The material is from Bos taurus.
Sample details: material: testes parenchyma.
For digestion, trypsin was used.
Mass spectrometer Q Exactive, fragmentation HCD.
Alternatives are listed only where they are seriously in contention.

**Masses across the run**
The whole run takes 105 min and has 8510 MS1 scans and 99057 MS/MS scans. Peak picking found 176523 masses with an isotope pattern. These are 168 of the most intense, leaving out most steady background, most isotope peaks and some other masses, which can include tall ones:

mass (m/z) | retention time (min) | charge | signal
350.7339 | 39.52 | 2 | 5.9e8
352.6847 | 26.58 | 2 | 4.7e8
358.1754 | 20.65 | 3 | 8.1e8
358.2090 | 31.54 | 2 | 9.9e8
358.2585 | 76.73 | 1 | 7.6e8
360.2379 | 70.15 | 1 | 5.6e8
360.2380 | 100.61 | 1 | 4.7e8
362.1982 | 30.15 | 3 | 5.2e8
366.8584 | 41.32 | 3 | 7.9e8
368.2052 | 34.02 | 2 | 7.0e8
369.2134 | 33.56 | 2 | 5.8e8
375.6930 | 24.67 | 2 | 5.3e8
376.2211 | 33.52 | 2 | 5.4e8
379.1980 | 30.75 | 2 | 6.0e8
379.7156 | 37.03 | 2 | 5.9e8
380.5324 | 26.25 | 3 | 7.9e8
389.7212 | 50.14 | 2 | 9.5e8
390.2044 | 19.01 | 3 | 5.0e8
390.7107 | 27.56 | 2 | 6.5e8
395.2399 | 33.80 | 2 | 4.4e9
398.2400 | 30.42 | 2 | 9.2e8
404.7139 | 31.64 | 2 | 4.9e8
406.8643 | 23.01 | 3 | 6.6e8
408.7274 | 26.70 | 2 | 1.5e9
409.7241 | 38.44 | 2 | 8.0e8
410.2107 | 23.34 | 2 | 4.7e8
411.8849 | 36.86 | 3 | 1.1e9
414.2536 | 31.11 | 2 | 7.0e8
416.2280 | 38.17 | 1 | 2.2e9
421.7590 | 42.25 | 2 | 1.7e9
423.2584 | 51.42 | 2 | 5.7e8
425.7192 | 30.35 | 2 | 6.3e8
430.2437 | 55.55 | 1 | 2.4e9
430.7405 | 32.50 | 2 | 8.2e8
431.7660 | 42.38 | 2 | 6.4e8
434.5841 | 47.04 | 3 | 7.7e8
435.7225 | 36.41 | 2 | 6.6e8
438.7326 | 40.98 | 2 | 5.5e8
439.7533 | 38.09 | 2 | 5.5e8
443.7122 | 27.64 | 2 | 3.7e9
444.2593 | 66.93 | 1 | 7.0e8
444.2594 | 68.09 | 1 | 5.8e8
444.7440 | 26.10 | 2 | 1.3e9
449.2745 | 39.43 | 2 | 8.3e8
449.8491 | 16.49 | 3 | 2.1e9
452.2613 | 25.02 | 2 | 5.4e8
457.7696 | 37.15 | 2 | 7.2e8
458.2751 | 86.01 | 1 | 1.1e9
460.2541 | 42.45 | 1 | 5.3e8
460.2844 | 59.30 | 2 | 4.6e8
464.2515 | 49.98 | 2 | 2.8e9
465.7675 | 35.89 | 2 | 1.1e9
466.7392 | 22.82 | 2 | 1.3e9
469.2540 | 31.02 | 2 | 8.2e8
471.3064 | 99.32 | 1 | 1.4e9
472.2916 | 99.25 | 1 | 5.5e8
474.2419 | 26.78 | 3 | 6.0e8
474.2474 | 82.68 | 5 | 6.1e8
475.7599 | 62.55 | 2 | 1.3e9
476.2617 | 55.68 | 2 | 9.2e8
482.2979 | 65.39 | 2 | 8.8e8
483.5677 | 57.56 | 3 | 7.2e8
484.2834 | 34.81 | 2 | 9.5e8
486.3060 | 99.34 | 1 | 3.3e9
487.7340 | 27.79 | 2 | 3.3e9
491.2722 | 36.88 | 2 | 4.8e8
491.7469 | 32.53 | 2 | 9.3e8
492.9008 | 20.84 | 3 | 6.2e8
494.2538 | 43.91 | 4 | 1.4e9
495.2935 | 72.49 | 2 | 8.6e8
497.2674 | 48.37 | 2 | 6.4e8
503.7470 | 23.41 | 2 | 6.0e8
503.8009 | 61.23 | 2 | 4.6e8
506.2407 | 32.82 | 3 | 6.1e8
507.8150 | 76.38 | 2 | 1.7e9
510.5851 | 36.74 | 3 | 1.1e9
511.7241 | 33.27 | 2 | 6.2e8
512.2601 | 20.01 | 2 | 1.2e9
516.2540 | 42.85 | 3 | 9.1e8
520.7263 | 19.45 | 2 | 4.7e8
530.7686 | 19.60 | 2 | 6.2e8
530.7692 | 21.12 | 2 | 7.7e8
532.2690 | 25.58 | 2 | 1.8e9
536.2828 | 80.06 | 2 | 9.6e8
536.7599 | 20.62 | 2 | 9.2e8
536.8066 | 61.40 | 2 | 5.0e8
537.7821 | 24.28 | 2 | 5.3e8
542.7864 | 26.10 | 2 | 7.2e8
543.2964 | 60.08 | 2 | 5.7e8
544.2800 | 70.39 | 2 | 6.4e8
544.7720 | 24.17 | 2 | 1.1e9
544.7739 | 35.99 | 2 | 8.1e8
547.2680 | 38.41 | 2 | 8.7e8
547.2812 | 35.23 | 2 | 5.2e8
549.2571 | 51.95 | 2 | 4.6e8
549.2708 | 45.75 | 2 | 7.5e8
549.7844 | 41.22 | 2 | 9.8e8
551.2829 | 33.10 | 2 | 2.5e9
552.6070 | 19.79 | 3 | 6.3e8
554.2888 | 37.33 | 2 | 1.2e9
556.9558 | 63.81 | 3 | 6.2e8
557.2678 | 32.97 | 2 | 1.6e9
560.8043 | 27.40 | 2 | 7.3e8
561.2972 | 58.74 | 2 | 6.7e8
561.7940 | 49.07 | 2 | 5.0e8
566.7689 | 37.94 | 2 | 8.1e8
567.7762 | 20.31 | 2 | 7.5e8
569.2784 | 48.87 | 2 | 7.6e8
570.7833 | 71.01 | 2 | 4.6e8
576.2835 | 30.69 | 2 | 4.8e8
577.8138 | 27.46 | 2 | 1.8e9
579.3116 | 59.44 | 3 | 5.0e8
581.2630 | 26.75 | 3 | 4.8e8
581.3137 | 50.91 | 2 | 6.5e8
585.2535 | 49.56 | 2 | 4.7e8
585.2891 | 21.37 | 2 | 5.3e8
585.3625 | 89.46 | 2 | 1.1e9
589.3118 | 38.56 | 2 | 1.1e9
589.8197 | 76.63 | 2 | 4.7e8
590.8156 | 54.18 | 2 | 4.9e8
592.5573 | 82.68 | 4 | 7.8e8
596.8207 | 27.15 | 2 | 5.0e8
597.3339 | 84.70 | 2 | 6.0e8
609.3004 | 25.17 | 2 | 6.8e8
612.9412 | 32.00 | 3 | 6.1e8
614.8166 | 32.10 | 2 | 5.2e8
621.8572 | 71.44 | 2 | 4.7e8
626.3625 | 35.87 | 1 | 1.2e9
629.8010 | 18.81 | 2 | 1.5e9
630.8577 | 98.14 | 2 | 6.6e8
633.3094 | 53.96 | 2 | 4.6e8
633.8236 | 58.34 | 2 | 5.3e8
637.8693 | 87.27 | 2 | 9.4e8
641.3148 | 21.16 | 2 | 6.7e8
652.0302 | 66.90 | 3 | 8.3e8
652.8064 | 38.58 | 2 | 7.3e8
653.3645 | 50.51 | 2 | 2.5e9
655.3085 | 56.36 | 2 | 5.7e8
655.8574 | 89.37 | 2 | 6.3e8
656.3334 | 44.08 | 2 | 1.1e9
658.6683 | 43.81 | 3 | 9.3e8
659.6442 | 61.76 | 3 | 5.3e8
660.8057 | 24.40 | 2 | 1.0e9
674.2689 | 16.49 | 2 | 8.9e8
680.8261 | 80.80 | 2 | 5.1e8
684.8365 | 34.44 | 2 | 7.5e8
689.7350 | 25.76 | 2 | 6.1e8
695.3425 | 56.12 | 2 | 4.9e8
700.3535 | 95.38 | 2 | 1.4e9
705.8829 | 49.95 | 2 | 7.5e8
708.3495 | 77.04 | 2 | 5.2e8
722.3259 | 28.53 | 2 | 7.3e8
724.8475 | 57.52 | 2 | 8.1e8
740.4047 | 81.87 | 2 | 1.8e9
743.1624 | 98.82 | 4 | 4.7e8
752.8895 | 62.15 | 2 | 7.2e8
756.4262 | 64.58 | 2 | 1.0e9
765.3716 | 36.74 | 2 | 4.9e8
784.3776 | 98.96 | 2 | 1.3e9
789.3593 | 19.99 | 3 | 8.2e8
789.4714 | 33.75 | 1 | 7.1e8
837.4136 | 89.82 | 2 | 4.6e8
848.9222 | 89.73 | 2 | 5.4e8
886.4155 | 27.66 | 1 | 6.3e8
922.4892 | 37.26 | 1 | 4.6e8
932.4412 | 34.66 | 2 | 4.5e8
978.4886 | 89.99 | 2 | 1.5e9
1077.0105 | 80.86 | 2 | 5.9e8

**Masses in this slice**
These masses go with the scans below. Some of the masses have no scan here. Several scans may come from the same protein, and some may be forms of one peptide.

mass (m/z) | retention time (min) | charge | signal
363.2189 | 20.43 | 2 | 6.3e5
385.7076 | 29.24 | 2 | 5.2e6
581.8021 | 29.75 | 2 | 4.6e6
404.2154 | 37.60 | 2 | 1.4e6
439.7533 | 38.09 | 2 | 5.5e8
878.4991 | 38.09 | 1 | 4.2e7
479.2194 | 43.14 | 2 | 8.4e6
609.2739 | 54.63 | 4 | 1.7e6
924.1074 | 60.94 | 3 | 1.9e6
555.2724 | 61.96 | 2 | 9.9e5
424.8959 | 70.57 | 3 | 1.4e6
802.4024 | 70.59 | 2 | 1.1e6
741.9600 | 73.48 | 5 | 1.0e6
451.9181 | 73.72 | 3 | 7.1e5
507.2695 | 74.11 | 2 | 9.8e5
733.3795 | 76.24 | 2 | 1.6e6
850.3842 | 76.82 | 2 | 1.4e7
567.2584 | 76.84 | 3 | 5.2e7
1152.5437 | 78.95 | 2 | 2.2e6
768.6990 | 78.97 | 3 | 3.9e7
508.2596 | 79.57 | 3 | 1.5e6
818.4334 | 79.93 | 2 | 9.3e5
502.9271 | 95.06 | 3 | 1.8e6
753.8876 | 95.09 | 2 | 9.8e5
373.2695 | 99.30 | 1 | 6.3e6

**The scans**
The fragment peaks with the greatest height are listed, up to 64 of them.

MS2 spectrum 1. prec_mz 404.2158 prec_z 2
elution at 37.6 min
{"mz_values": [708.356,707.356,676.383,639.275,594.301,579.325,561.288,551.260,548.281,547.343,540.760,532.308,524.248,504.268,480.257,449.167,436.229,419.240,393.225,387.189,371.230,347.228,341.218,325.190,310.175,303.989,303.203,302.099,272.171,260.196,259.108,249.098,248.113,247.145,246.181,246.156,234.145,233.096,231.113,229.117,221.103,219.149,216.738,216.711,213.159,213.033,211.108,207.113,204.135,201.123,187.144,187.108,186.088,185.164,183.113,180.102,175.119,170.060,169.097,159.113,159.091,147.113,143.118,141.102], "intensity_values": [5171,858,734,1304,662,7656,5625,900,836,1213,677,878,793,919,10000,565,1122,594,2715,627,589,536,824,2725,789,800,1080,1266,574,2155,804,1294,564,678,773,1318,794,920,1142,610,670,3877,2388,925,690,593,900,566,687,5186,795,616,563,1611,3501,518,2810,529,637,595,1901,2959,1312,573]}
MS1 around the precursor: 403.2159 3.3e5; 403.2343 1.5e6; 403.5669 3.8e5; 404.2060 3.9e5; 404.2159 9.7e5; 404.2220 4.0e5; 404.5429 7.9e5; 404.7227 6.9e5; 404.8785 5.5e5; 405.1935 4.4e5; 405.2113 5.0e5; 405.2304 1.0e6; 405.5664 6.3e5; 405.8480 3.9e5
Annotated peaks: no assignments
Proposed peptides: none found

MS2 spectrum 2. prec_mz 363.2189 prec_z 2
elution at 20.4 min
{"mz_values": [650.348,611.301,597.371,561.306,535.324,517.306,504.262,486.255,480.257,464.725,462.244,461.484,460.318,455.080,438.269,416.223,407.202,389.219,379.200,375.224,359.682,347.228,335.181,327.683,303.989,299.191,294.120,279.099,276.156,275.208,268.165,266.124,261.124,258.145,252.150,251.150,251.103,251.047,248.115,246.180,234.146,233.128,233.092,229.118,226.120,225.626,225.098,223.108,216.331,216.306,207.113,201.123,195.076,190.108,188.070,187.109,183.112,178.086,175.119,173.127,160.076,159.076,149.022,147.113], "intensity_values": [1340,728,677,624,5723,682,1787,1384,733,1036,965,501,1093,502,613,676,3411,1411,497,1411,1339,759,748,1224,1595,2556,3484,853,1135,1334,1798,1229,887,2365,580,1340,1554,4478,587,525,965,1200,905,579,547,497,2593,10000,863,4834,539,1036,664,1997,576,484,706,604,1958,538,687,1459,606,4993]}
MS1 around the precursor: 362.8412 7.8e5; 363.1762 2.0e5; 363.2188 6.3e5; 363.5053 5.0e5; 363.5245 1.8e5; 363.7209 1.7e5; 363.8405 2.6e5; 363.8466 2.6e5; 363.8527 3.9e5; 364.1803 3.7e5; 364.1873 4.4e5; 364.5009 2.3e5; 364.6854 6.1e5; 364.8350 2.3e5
Annotated peaks: y1 = 147.11; y2 = 246.18; y3 = 347.23; y4 = 460.32; y5 = 597.37; y5 2+ = 299.19; b3 = 266.12; b4 2+ = 190.11; b5 = 480.26; b3-H2O = 248.12; b5-H2O = 462.24
Proposed peptides: {"GAHLTVK": "95%"}

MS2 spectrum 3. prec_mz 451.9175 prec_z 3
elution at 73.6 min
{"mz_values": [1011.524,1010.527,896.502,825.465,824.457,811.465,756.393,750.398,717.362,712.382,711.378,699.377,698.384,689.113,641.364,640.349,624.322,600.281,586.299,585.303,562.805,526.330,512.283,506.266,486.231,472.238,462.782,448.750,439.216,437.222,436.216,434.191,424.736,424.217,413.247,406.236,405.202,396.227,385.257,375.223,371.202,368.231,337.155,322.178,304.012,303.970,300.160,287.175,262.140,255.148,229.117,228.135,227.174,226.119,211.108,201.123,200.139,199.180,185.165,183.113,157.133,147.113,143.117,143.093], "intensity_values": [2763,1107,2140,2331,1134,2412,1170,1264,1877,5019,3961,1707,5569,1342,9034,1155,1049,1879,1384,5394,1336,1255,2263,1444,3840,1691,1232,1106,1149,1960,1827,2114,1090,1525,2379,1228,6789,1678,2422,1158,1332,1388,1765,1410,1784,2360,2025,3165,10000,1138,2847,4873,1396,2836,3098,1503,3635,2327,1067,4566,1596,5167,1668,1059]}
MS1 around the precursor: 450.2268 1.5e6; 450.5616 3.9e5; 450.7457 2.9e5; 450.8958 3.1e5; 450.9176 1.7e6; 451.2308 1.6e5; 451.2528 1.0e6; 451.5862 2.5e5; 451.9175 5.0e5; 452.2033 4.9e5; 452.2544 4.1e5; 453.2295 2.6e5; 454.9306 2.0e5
Annotated peaks: y1 = 147.11; y3 = 371.20; y4 = 486.23; y5 = 585.30; y6 = 698.38; y7 = 811.47; y7 2+ = 406.24; y8 2+ = 462.78
Proposed peptides: {"NSDLLLLVDSHK": "99%"}
Probable second peptide in the scan: LNLDALAQHLDK, charge 3, m/z 450.92; its peaks: b2 = 228.14; y2 = 262.14; y3 = 375.22; y4 = 512.28; y6 = 711.38; y7 = 824.46; y9 = 1010.53

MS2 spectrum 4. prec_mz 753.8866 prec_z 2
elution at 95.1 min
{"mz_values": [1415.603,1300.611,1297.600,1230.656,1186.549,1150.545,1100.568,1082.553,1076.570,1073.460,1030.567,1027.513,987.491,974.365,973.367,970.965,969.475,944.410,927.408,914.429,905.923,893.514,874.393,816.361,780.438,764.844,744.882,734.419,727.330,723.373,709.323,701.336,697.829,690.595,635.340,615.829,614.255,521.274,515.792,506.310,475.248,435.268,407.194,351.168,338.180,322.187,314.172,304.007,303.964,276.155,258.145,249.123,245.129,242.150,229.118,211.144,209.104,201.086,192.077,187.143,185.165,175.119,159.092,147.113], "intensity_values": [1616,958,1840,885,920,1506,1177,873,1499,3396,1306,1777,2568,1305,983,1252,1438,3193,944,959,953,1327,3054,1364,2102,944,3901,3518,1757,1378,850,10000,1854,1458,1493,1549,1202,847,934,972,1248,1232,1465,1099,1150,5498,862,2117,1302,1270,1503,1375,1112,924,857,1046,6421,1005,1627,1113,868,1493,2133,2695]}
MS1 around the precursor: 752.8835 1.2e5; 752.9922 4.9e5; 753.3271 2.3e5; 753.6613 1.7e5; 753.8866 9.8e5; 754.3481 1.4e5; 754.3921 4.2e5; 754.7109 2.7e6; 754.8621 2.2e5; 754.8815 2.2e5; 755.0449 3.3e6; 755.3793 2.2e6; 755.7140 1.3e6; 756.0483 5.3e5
Annotated peaks: y1 = 147.11; y2 = 276.16; y3 = 407.19; y6 = 780.44; y7 = 893.51; y8 = 1030.57; y8 2+ = 515.79; y10 = 1230.66; y10 2+ = 615.83; b5 = 614.26; b6 = 727.33; b7 = 874.39; b8 = 987.49; b9 = 1100.57; y2-H2O = 258.15; b6-H2O = 709.32; b8-H2O = 969.48; b9-H2O = 1082.55; a2 = 249.12; precursor-H2O 2+ = 744.88
Proposed peptides: {"EFAEHIFLLMEK": "99%"}
Probable second peptide in the scan: AHLLAEVIDNLEQDPEHYR, charge 3, m/z 754.71; its peaks: y1 = 175.12; b2 = 209.10; b3 = 322.19; y2 = 338.18; b4 = 435.27; b5 = 506.31; y5 = 701.34; b7 = 734.42; y6 = 816.36; y8 = 1073.46; b10 = 1076.57; y9 = 1186.55

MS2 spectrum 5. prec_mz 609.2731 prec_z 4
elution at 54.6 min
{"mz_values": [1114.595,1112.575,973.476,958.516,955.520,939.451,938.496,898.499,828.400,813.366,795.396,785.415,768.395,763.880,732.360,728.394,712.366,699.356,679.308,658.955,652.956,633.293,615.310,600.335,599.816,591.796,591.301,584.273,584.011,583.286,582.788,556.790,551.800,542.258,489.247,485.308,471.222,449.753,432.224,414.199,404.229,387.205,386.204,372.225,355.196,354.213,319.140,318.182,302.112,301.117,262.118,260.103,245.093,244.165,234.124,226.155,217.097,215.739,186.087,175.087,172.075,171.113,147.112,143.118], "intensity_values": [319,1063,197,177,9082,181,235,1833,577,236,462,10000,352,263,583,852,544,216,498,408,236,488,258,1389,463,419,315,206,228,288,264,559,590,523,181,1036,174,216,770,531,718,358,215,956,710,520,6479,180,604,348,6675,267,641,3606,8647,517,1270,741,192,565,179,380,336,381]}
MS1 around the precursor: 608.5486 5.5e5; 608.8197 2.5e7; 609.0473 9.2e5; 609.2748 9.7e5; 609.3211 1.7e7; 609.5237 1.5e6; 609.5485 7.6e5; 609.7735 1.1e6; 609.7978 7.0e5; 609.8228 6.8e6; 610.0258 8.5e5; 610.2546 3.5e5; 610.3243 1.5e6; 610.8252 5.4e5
Annotated peaks: y5 = 633.29; y6 = 732.36; y13 2+ = 813.37; y19 4+ = 584.01; a2 = 171.11; a3 = 318.18
Proposed peptides: {"TPFN(+0.98)PNHTYESEFHVSQNER": "20%", "TPFNPN(+0.98)HTYESEFHVSQNER": "20%"}
The doubt is over which residue is modified.

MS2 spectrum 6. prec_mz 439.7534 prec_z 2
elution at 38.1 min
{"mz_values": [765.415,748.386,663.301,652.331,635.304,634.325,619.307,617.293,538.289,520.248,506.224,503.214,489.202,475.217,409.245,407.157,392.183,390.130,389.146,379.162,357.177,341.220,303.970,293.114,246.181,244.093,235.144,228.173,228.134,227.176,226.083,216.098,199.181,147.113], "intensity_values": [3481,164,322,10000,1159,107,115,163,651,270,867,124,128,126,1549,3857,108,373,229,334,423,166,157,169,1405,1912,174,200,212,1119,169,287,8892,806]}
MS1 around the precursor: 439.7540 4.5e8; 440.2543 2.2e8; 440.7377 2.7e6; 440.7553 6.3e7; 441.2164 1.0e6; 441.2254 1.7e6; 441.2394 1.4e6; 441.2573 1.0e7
Annotated peaks: y1 = 147.11; y2 = 246.18; y3 = 409.25; y4 = 538.29; y5 = 652.33; y6 = 765.42; b2 = 227.18; b3 = 341.22; y2-H2O = 228.17; y5-H2O = 634.33; y5-NH3 = 635.30; y6-NH3 = 748.39; a2 = 199.18; int. NE-CO = 216.10; int. NE-H2O = 226.08; int. IN = 228.13; int. NE = 244.09; int. EY = 293.11; int. INE = 357.18; int. NEY-H2O = 389.15; int. EYV = 392.18; int. NEY = 407.16; int. NEYV = 506.22
Proposed peptides: {"LINEYVK": "99%"}

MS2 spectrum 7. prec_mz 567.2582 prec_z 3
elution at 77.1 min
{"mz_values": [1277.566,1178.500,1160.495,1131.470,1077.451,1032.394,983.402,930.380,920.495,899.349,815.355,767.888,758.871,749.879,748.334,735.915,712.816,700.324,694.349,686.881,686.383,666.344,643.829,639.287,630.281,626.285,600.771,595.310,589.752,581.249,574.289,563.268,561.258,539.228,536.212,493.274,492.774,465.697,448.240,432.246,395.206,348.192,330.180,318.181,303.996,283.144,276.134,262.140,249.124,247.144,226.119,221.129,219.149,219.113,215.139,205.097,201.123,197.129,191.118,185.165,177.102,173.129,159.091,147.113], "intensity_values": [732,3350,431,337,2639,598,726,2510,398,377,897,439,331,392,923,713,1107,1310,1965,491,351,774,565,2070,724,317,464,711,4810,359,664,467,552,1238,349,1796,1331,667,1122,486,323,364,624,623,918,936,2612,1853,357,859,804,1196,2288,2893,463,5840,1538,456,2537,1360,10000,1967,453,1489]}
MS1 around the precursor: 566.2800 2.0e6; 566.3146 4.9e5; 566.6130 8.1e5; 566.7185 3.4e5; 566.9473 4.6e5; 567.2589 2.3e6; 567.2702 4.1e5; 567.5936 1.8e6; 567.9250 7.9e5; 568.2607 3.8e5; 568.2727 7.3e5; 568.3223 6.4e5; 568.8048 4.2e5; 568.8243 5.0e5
Annotated peaks: y1 = 147.11; y2 = 262.14; y4 = 448.24; y5 = 563.27; y6 = 700.32; y7 = 815.36; y8 = 930.38; y8 2+ = 465.70; y9 = 1077.45; y9 2+ = 539.23; y10 = 1178.50; y10 2+ = 589.75; y11 = 1277.57; y11 2+ = 639.29; y12 2+ = 712.82; y13 2+ = 748.33; b2 = 205.10; b3 = 276.13; y10-H2O = 1160.50; y11-H2O 2+ = 630.28; a2 = 177.10; precursor-H2O 3+ = 561.26; int. VT-CO = 173.13; int. FA-CO = 191.12; int. VT = 201.12; int. FA = 219.11; int. FV-CO = 219.15; int. TF-CO = 221.13; int. FV = 247.14; int. TF = 249.12; int. AFV = 318.18; int. FVT-H2O = 330.18; int. FVT = 348.19
Proposed peptides: {"GFAFVTFDDHDSVDK": "99%"}

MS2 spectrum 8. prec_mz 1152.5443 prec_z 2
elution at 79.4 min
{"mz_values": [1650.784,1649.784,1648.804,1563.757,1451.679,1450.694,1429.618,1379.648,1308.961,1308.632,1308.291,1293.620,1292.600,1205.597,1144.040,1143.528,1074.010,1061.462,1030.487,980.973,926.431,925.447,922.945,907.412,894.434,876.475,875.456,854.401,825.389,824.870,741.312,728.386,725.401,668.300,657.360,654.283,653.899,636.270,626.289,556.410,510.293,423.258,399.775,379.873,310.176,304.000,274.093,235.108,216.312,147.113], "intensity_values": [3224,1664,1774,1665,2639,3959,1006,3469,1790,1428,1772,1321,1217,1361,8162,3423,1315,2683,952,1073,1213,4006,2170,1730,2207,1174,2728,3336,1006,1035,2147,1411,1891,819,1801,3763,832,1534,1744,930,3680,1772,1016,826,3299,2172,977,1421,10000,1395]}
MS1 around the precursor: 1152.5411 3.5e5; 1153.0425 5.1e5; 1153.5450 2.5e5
Annotated peaks: y1 = 147.11; y2 = 310.18; y3 = 423.26; y4 = 510.29; y5 = 657.36; y6 = 728.39; y7 = 875.46; y10 = 1205.60; y11 = 1292.60; y12 = 1379.65; y13 = 1450.69; y14 = 1563.76; y15 = 1650.78; y16 2+ = 894.43; y17 2+ = 922.95; b7 = 654.28; b8 = 741.31; b9 = 854.40; b10 = 925.45; b15 = 1429.62; b7-H2O = 636.27; b10-H2O = 907.41; a7 = 626.29; precursor-H2O 2+ = 1143.53; precursor-NH3 2+ = 1144.04; int. FS = 235.11
Proposed peptides: {"GTSVDGHSLASSNTDFAFSLYK": "99%"}

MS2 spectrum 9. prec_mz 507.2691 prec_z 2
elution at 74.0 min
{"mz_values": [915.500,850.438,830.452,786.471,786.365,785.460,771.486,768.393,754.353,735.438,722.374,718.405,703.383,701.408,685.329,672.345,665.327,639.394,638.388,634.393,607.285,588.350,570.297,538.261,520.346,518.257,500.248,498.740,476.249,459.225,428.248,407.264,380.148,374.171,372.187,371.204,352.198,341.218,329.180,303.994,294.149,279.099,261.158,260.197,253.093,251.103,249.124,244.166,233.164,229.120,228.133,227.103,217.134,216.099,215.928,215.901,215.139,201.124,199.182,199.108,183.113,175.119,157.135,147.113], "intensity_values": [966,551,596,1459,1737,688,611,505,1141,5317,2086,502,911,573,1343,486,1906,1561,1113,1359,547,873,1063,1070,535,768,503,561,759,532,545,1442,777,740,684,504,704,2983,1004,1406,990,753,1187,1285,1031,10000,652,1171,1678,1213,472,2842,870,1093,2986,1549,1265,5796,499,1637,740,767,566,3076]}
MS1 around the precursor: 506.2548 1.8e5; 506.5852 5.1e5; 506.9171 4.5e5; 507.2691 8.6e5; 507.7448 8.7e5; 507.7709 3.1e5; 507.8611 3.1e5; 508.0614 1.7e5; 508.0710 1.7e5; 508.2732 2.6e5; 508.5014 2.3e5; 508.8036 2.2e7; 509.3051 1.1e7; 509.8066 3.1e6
Annotated peaks: y1 = 147.11; y2 = 260.20; y3 = 407.26; y4 = 520.35; y5 = 634.39; y6 = 735.44; b2 = 279.10; b3 = 380.15; b6 = 754.35; y6-NH3 = 718.41; a2 = 251.10; int. TNI = 329.18; int. TNIF = 476.25
Proposed peptides: {"DYTNIFLK": "99%"}

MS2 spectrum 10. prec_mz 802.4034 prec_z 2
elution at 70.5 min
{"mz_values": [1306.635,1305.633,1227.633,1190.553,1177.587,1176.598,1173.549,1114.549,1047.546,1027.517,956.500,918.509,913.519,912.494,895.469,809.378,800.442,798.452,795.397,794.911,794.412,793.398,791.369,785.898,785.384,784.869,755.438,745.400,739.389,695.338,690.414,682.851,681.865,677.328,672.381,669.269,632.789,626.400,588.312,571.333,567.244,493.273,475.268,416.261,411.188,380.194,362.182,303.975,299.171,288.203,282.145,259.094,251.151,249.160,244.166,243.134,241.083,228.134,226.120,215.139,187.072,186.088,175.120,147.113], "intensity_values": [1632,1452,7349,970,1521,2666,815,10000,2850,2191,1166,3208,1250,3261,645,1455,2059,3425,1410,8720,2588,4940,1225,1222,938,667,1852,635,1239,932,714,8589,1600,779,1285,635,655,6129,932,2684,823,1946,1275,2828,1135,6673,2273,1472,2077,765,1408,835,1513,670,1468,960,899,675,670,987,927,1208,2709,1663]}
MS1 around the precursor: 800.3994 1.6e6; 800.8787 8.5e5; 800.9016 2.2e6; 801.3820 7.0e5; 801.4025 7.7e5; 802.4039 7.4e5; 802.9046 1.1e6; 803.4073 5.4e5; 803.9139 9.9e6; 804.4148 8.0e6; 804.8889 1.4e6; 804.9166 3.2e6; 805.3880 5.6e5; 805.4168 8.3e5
Annotated peaks: y1 = 175.12; y2 = 288.20; y5 = 626.40; y6 = 755.44; y7 = 918.51; y8 = 1047.55; y9 = 1176.60; y10 = 1305.63; b2 = 186.09; b3 = 299.17; b3-NH3 = 282.15; b4-NH3 = 411.19; b6-NH3 = 669.27; precursor-H2O 2+ = 793.40; y10 13C = 1306.64
Proposed peptides: {"QGLEEEYEPQLLR": "99%"}

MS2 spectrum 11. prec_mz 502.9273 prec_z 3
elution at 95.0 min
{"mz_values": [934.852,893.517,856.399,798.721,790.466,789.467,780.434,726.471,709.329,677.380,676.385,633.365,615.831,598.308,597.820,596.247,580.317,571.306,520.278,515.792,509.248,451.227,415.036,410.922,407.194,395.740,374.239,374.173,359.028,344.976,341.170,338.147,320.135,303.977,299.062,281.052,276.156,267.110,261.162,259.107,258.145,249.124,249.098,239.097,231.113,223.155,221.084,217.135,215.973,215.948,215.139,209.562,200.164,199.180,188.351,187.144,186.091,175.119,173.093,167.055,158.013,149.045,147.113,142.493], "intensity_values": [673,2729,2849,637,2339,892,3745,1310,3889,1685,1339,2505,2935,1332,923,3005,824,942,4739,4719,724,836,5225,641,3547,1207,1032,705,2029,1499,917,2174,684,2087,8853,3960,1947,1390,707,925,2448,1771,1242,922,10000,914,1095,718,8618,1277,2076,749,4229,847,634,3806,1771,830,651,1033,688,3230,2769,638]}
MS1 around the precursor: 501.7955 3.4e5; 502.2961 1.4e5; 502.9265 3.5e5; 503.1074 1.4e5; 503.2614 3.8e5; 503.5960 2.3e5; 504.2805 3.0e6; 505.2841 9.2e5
Same neutral mass as scan 4, in a different charge state and at about the same time. The peaks in common include that scan's y1, y2, y3, y6, y7, y8 2+ and y10 2+.
Annotated peaks: y1 = 147.11; y2 = 276.16; y3 = 407.19; y4 = 520.28; y5 = 633.37; y6 = 780.43; y7 = 893.52; y8 2+ = 515.79; y9 2+ = 580.32; y10 2+ = 615.83; y2-H2O = 258.15; y9-H2O 2+ = 571.31; b2-H2O = 259.11; b5-H2O = 596.25; b6-H2O = 709.33; b7-H2O = 856.40; a2 = 249.12; int. AEH-H2O = 320.14; int. AEH = 338.15; int. LME = 374.17; int. AEHI = 451.23
Proposed peptides: {"EFAEHIFLLMEK": "99%"}

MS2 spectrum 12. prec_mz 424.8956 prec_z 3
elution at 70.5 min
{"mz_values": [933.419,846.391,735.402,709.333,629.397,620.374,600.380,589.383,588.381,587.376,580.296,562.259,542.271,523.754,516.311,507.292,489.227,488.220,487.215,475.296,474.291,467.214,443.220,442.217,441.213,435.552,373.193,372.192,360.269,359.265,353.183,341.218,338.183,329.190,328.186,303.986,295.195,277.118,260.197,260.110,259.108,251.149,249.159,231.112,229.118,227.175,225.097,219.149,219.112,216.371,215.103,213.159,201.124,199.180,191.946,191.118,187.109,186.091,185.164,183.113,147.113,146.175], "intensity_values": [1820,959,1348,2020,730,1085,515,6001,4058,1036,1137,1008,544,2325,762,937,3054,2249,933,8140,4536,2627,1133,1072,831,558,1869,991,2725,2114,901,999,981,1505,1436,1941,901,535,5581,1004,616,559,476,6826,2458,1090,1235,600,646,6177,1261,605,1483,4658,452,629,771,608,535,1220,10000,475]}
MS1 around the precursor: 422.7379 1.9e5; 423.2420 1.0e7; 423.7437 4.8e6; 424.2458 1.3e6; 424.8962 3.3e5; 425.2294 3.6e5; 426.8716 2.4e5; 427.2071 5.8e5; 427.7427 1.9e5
Annotated peaks: y1 = 147.11; y4 = 562.26; y5 = 709.33; y6 = 846.39; y7 = 933.42; y7 2+ = 467.21; y8 2+ = 523.75; y9 2+ = 580.30; b2 = 227.18; a2 = 199.18; int. LSH = 338.18
Proposed peptides: {"ILLSHFNWDK": "99%"}

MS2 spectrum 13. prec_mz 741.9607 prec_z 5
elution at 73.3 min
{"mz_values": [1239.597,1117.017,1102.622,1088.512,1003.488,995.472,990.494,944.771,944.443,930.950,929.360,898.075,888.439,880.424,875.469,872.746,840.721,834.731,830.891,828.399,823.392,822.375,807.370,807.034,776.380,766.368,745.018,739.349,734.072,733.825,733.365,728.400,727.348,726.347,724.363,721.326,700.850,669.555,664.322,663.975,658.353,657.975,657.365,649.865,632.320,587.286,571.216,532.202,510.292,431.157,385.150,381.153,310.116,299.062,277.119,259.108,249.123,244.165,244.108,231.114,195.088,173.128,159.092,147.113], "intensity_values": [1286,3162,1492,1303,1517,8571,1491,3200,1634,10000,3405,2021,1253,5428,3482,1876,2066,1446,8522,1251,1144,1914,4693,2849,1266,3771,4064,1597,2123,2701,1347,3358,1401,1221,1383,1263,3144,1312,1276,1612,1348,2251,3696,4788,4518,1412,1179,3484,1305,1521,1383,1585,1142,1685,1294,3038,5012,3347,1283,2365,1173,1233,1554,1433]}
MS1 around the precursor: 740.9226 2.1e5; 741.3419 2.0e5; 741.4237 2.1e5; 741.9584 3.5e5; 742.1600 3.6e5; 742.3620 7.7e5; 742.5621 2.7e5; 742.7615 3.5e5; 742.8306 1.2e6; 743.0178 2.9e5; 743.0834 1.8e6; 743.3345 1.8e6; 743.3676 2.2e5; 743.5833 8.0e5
Against scan 8, the neutral mass is about 1401.69 Da heavier. Recurring here: that scan's y1, y4, y5, y6 and y7.
Annotated peaks: y1 = 147.11; y4 = 510.29; y5 = 657.37; y6 = 728.40; y7 = 875.47; y8 = 990.49; b22 3+ = 776.38; b27 3+ = 944.44; b27 3+ 13C = 944.77
Proposed peptides: {"LPENVTPEEQHKGTSVDGHSLASSNTDFAFSLYK": "60%"}

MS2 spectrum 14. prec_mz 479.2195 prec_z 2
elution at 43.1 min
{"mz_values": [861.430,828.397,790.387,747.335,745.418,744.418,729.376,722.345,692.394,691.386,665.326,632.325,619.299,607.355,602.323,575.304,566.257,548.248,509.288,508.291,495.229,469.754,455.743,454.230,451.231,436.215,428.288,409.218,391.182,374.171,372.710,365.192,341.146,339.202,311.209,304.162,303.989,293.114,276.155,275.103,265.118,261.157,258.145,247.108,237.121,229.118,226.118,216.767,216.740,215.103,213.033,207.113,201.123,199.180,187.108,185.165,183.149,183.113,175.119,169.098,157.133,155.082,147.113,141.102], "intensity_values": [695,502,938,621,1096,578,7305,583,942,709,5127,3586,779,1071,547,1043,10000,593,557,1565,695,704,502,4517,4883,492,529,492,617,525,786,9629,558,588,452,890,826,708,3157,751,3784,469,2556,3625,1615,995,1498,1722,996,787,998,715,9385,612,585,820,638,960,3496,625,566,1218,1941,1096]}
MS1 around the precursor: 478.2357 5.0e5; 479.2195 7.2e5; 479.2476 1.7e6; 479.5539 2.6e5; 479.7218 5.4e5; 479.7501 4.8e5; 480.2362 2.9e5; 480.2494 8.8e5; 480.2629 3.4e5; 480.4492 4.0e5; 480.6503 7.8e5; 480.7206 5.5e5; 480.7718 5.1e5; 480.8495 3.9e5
Annotated peaks: y1 = 175.12; y2 = 304.16; y3 = 451.23; y4 = 566.26; y5 = 665.33; y6 = 828.40; b2 = 293.11; y4-H2O = 548.25; b2-H2O = 275.10; b3-H2O = 374.17; a2 = 265.12
Proposed peptides: {"EYVDFER": "99%"}
Probable second peptide in the scan: DLPGALDEK, charge 2, m/z 479.25; its peaks: y1 = 147.11; b2 = 229.12; y2 = 276.16; y3 = 391.18; b5 = 454.23; y5 = 575.30; y6 = 632.33; y7 = 729.38

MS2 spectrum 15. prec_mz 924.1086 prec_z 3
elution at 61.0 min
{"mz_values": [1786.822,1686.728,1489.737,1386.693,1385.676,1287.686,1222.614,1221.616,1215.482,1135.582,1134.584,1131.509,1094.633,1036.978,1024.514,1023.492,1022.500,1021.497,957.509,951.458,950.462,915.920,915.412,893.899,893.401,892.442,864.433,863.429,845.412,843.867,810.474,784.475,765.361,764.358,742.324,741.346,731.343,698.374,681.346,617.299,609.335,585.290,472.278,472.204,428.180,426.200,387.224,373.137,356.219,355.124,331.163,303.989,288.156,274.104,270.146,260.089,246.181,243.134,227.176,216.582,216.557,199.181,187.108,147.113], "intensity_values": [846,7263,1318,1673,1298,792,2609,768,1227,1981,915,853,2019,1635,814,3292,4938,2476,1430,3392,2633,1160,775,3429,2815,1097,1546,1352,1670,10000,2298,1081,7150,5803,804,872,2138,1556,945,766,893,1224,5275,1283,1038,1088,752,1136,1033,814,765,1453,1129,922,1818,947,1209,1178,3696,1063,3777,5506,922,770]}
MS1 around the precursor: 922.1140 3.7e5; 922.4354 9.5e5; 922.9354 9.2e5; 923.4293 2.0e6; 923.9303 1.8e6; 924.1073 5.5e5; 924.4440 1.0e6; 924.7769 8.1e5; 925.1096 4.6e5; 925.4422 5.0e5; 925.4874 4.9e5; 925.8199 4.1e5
Annotated peaks: y1 = 147.11; y2 = 246.18; y4 = 472.28; y5 = 609.34; y9 = 1131.51; y14 = 1686.73; y14 2+ = 843.87; y15 2+ = 893.40; y18 2+ = 1036.98; b2 = 227.18; b3 = 356.22; b6 = 698.37; b6-NH3 = 681.35; a2 = 199.18; int. VTS-H2O = 270.15; int. VTS = 288.16; int. EEN-H2O = 355.12; int. EEN = 373.14; int. VTSV = 387.22; int. PSNE = 428.18; int. EENV = 472.20; y15 2+ 13C = 893.90
Proposed peptides: {"IIEENVTSVVPSNEQDDEYHPEVK": "90%"}
Probable second peptide in the scan: STSGEYSLASVPEYEAR, charge 2, m/z 923.43; its peaks: y6 = 764.36; y7 = 863.43; y8 = 950.46; y9 = 1021.50; y10 = 1134.58; y11 = 1221.62

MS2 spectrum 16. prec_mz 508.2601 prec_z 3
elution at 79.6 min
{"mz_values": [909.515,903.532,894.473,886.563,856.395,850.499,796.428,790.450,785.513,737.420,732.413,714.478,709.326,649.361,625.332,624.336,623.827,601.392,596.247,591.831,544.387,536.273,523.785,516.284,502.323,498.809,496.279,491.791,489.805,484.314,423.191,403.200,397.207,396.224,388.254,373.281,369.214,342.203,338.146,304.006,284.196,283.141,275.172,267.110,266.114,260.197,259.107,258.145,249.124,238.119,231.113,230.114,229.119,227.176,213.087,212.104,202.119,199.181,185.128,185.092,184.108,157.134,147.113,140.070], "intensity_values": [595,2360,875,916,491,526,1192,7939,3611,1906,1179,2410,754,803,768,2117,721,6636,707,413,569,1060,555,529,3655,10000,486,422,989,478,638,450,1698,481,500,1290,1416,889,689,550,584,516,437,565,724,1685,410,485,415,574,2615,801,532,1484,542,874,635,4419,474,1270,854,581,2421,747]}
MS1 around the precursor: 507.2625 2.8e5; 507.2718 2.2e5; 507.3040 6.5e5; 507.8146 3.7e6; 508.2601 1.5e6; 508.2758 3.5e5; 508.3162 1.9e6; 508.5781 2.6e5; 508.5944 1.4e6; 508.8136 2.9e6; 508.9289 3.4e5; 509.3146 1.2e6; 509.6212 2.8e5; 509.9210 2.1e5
Against scan 11, the neutral mass is about 16.00 Da heavier. Recurring here: that scan's y1. Shifted by that mass: that scan's y3 to 423.19, y4 to 536.27, y5 to 649.36, y6 to 796.43, y7 to 909.52.
Annotated peaks: y1 = 147.11; y3 = 423.19; y4 = 536.27; y5 = 649.36; y6 = 796.43; y7 = 909.52; y8 2+ = 523.79; y10 2+ = 623.83; y2-H2O = 258.15; y8-CH4SO 2+ = 491.79; y10-CH4SO 2+ = 591.83; b2-H2O = 259.11; b5-H2O = 596.25; b6-H2O = 709.33; b7-H2O = 856.40; a2 = 249.12
Proposed peptides: {"EFAEHIFLLM(+15.99)EK": "90%"}
Probable second peptide in the scan: QTALVELLK, charge 2, m/z 507.81; its peaks: b2 = 230.11; y2 = 260.20; y3 = 373.28; y4 = 502.32; y5 = 601.39; y6 = 714.48; y7 = 785.51; y8 = 886.56

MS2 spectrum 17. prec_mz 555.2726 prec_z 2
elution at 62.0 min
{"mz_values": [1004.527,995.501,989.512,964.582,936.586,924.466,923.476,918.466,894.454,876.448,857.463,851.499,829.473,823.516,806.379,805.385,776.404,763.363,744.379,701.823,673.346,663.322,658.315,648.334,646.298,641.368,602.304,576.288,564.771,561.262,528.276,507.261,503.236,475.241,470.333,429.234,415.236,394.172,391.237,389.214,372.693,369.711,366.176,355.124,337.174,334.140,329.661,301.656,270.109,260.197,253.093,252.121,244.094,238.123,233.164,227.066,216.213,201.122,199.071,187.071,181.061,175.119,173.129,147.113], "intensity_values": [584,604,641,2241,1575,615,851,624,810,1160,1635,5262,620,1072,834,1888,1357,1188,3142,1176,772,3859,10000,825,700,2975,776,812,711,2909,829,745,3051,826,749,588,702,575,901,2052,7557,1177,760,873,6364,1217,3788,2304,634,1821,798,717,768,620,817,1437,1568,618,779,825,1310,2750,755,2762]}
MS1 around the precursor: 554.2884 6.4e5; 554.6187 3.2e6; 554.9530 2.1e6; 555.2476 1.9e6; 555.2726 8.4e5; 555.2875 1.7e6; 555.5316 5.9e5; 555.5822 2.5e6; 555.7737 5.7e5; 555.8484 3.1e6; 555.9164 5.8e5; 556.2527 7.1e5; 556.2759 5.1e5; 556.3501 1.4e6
Annotated peaks: y1 = 175.12; y3 = 475.24; y4 = 576.29; y5 = 663.32; y6 = 776.40; y7 = 923.48; b2 = 187.07; b3 = 334.14; y5-NH3 = 646.30
Proposed peptides: {"GEFLSTWNR": "90%"}
Probable second peptide in the scan: HLDHVAALFPGDVDR, charge 3, m/z 554.62; its peaks: b3 = 366.18; y3 = 389.21; b4 = 503.24; y5 = 561.26; b5 = 602.30; y6 = 658.32; b6 = 673.35; b7 = 744.38; y7 = 805.39; b8 = 857.46; y8 = 918.47; y9 = 989.51; b9 = 1004.53

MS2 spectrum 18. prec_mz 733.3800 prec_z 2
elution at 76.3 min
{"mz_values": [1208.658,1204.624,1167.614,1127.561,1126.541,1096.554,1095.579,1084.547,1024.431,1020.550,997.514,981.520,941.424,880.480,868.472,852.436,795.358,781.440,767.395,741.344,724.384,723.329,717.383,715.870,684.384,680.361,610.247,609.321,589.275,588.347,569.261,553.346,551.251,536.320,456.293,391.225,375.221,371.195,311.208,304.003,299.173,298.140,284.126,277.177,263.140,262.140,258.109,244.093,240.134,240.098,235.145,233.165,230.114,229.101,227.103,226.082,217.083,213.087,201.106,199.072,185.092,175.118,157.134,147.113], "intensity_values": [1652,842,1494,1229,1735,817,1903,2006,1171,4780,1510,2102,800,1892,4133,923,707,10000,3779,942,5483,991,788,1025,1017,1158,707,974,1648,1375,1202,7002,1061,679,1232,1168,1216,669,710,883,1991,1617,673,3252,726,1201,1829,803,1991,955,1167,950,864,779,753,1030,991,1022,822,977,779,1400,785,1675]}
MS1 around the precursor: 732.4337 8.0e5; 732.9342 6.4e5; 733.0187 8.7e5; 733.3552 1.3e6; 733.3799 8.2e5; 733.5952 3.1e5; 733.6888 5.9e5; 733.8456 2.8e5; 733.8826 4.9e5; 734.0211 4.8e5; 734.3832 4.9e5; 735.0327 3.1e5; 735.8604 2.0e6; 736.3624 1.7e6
Annotated peaks: y1 = 147.11; y2 = 262.14; y3 = 375.22; y5 = 609.32; y6 = 680.36; y7 = 767.40; y8 = 880.48; y9 = 981.52; y10 = 1095.58; y11 = 1208.66; b2 = 258.11; b3 = 371.20; b11 = 1204.62; b2-H2O = 240.10; b5-NH3 = 569.26; a2 = 230.11; precursor-H2O 2+ = 724.38
Proposed peptides: {"QELNTLSASFLDK": "99%"}

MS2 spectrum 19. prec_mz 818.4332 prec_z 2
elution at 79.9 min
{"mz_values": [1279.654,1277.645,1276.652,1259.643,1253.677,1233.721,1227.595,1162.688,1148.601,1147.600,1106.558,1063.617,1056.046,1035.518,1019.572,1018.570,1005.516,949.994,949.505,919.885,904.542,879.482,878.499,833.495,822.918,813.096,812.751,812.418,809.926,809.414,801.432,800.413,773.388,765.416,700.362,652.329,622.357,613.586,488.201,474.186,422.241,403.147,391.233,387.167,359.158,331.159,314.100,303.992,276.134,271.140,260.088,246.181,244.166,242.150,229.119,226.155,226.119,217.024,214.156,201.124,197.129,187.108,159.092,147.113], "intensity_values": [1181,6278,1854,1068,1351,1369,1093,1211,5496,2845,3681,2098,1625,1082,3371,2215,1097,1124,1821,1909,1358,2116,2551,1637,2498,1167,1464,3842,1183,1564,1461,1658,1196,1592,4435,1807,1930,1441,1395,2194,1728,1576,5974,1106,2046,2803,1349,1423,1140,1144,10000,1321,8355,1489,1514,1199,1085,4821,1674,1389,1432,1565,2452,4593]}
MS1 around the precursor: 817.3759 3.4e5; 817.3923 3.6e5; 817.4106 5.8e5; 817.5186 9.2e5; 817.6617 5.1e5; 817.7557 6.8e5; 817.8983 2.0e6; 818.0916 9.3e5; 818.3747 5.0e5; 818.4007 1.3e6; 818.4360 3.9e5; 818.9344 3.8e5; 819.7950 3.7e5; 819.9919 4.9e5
Against scan 6, the neutral mass is about 757.36 Da heavier. Recurring here: scan 6's y1, y2, y5 and y6.
Annotated peaks: y1 = 147.11; y2 = 246.18; y5 = 652.33; y6 = 765.42; y7 = 878.50; y8 = 1063.62; y9 = 1162.69; y10 = 1233.72; b4 = 403.15; b5 = 474.19; y3-H2O = 391.23; b3-H2O = 314.10; precursor-NH3 2+ = 809.93
Proposed peptides: {"DSEAAVK(+57.02)LINEYVK": "90%"}

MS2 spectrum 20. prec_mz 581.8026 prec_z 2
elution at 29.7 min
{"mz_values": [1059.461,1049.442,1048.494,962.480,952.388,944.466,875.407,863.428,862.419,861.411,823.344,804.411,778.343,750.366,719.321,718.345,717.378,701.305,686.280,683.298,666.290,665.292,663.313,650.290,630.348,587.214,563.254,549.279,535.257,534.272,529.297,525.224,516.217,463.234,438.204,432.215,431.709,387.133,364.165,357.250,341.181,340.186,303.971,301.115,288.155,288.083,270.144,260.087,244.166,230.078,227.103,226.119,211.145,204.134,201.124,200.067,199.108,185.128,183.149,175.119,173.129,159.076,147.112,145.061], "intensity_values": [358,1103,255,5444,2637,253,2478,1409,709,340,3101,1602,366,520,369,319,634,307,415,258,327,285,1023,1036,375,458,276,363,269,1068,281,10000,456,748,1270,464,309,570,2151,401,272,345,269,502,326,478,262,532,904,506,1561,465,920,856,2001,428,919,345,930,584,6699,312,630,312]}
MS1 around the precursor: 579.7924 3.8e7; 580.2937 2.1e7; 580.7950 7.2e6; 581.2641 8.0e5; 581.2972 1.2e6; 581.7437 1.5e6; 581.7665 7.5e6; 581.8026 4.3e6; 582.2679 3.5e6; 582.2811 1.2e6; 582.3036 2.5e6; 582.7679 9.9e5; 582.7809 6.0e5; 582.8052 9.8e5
Annotated peaks: y1 = 147.11; y2 = 244.17; y3 = 357.25; y5 = 529.30; y6 = 630.35; y7 = 717.38; y8 = 804.41; y10 = 962.48; b2 = 201.12; b3 = 288.16; y10-H2O = 944.47; b3-H2O = 270.14; b4-H2O = 341.18; a2 = 173.13
Proposed peptides: {"TVSASSTGDLPK": "99%"}

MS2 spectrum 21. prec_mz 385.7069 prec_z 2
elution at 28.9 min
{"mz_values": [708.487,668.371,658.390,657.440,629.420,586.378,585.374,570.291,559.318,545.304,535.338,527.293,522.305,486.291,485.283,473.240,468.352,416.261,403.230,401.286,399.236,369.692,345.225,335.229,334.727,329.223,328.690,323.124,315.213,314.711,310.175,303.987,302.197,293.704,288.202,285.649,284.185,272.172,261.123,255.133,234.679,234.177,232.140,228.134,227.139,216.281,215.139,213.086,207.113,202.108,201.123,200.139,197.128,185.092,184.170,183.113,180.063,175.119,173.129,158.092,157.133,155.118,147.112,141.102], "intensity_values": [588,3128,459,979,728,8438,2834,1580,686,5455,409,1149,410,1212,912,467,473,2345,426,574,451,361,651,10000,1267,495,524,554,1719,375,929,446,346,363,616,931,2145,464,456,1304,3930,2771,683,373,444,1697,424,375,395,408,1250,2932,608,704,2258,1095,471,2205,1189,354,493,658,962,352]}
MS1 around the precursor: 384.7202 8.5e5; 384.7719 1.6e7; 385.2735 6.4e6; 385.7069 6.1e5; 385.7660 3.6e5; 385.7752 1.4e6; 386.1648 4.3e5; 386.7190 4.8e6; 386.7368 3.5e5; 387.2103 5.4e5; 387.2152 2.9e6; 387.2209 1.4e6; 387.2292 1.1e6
Annotated peaks: y1 = 147.11; y4 = 473.24; y5 = 570.29; y5 2+ = 285.65; b2 = 201.12; b2-H2O = 183.11; a2 = 173.13
Proposed peptides: {"SLPDPNK": "85%"}

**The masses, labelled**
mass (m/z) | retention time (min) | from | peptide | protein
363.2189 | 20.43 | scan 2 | GAHLTVK | HNRNPA1
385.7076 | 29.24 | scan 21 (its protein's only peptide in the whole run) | SLPDPNK | ACCSL (rests on one peptide)
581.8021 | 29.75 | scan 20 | TVSASSTGDLPK | SRPK2
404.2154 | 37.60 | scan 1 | unknown | -
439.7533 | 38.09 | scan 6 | LINEYVK | Endopin 2B (Q5J801)
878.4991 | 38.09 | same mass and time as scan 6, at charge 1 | LINEYVK | Endopin 2B (Q5J801)
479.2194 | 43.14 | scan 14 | EYVDFER | Core-binding factor subunit beta (A0AAA9T284)
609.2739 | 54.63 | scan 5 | TPFN(+0.98)PNHTYESEFHVSQNER (only a guess) | Endopin 2B (Q5J801), if the peptide is right
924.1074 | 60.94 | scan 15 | IIEENVTSVVPSNEQDDEYHPEVK | SRPK2
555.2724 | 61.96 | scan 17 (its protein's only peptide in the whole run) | GEFLSTWNR | CD40 (rests on one peptide)
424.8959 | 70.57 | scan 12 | ILLSHFNWDK | ARIH1
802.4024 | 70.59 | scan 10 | QGLEEEYEPQLLR | SYNC
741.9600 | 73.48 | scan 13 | LPENVTPEEQHKGTSVDGHSLASSNTDFAFSLYK (uncertain) | Endopin 2B (Q5J801), if the peptide is right
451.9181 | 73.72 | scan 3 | NSDLLLLVDSHK | GOLM2
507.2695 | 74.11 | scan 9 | DYTNIFLK | F9
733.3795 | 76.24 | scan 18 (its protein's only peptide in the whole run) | QELNTLSASFLDK | AHSP (rests on one peptide)
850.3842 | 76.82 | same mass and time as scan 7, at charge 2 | GFAFVTFDDHDSVDK | HNRNPA1
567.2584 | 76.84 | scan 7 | GFAFVTFDDHDSVDK | HNRNPA1
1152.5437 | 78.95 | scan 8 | GTSVDGHSLASSNTDFAFSLYK | Endopin 2B (Q5J801)
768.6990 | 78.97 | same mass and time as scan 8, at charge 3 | GTSVDGHSLASSNTDFAFSLYK | Endopin 2B (Q5J801)
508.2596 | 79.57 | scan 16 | EFAEHIFLLM(+15.99)EK | CMAS
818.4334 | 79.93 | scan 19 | DSEAAVK(+57.02)LINEYVK | Endopin 2B (Q5J801)
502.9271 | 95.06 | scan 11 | EFAEHIFLLMEK | CMAS
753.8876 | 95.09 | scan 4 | EFAEHIFLLMEK | CMAS
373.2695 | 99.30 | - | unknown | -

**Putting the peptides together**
- Scans 2 and 7: 2 peptides of Heterogeneous nuclear ribonucleoprotein A1 (HNRNPA1, P09867). These scans cover residues 99-105 and 147-161 of its 320 residues.
- Scans 6, 8 and 19: 3 peptides of Endopin 2B (Q5J801). These scans cover residues 38-59 and 169-182 of its 417 residues. Scans 5 and 13 may belong here too.
- Scans 15 and 20: 2 peptides of non-specific serine/threonine protein kinase (SRPK2, A0A3Q1MH41). These scans cover residues 347-370 and 538-549 of its 765 residues.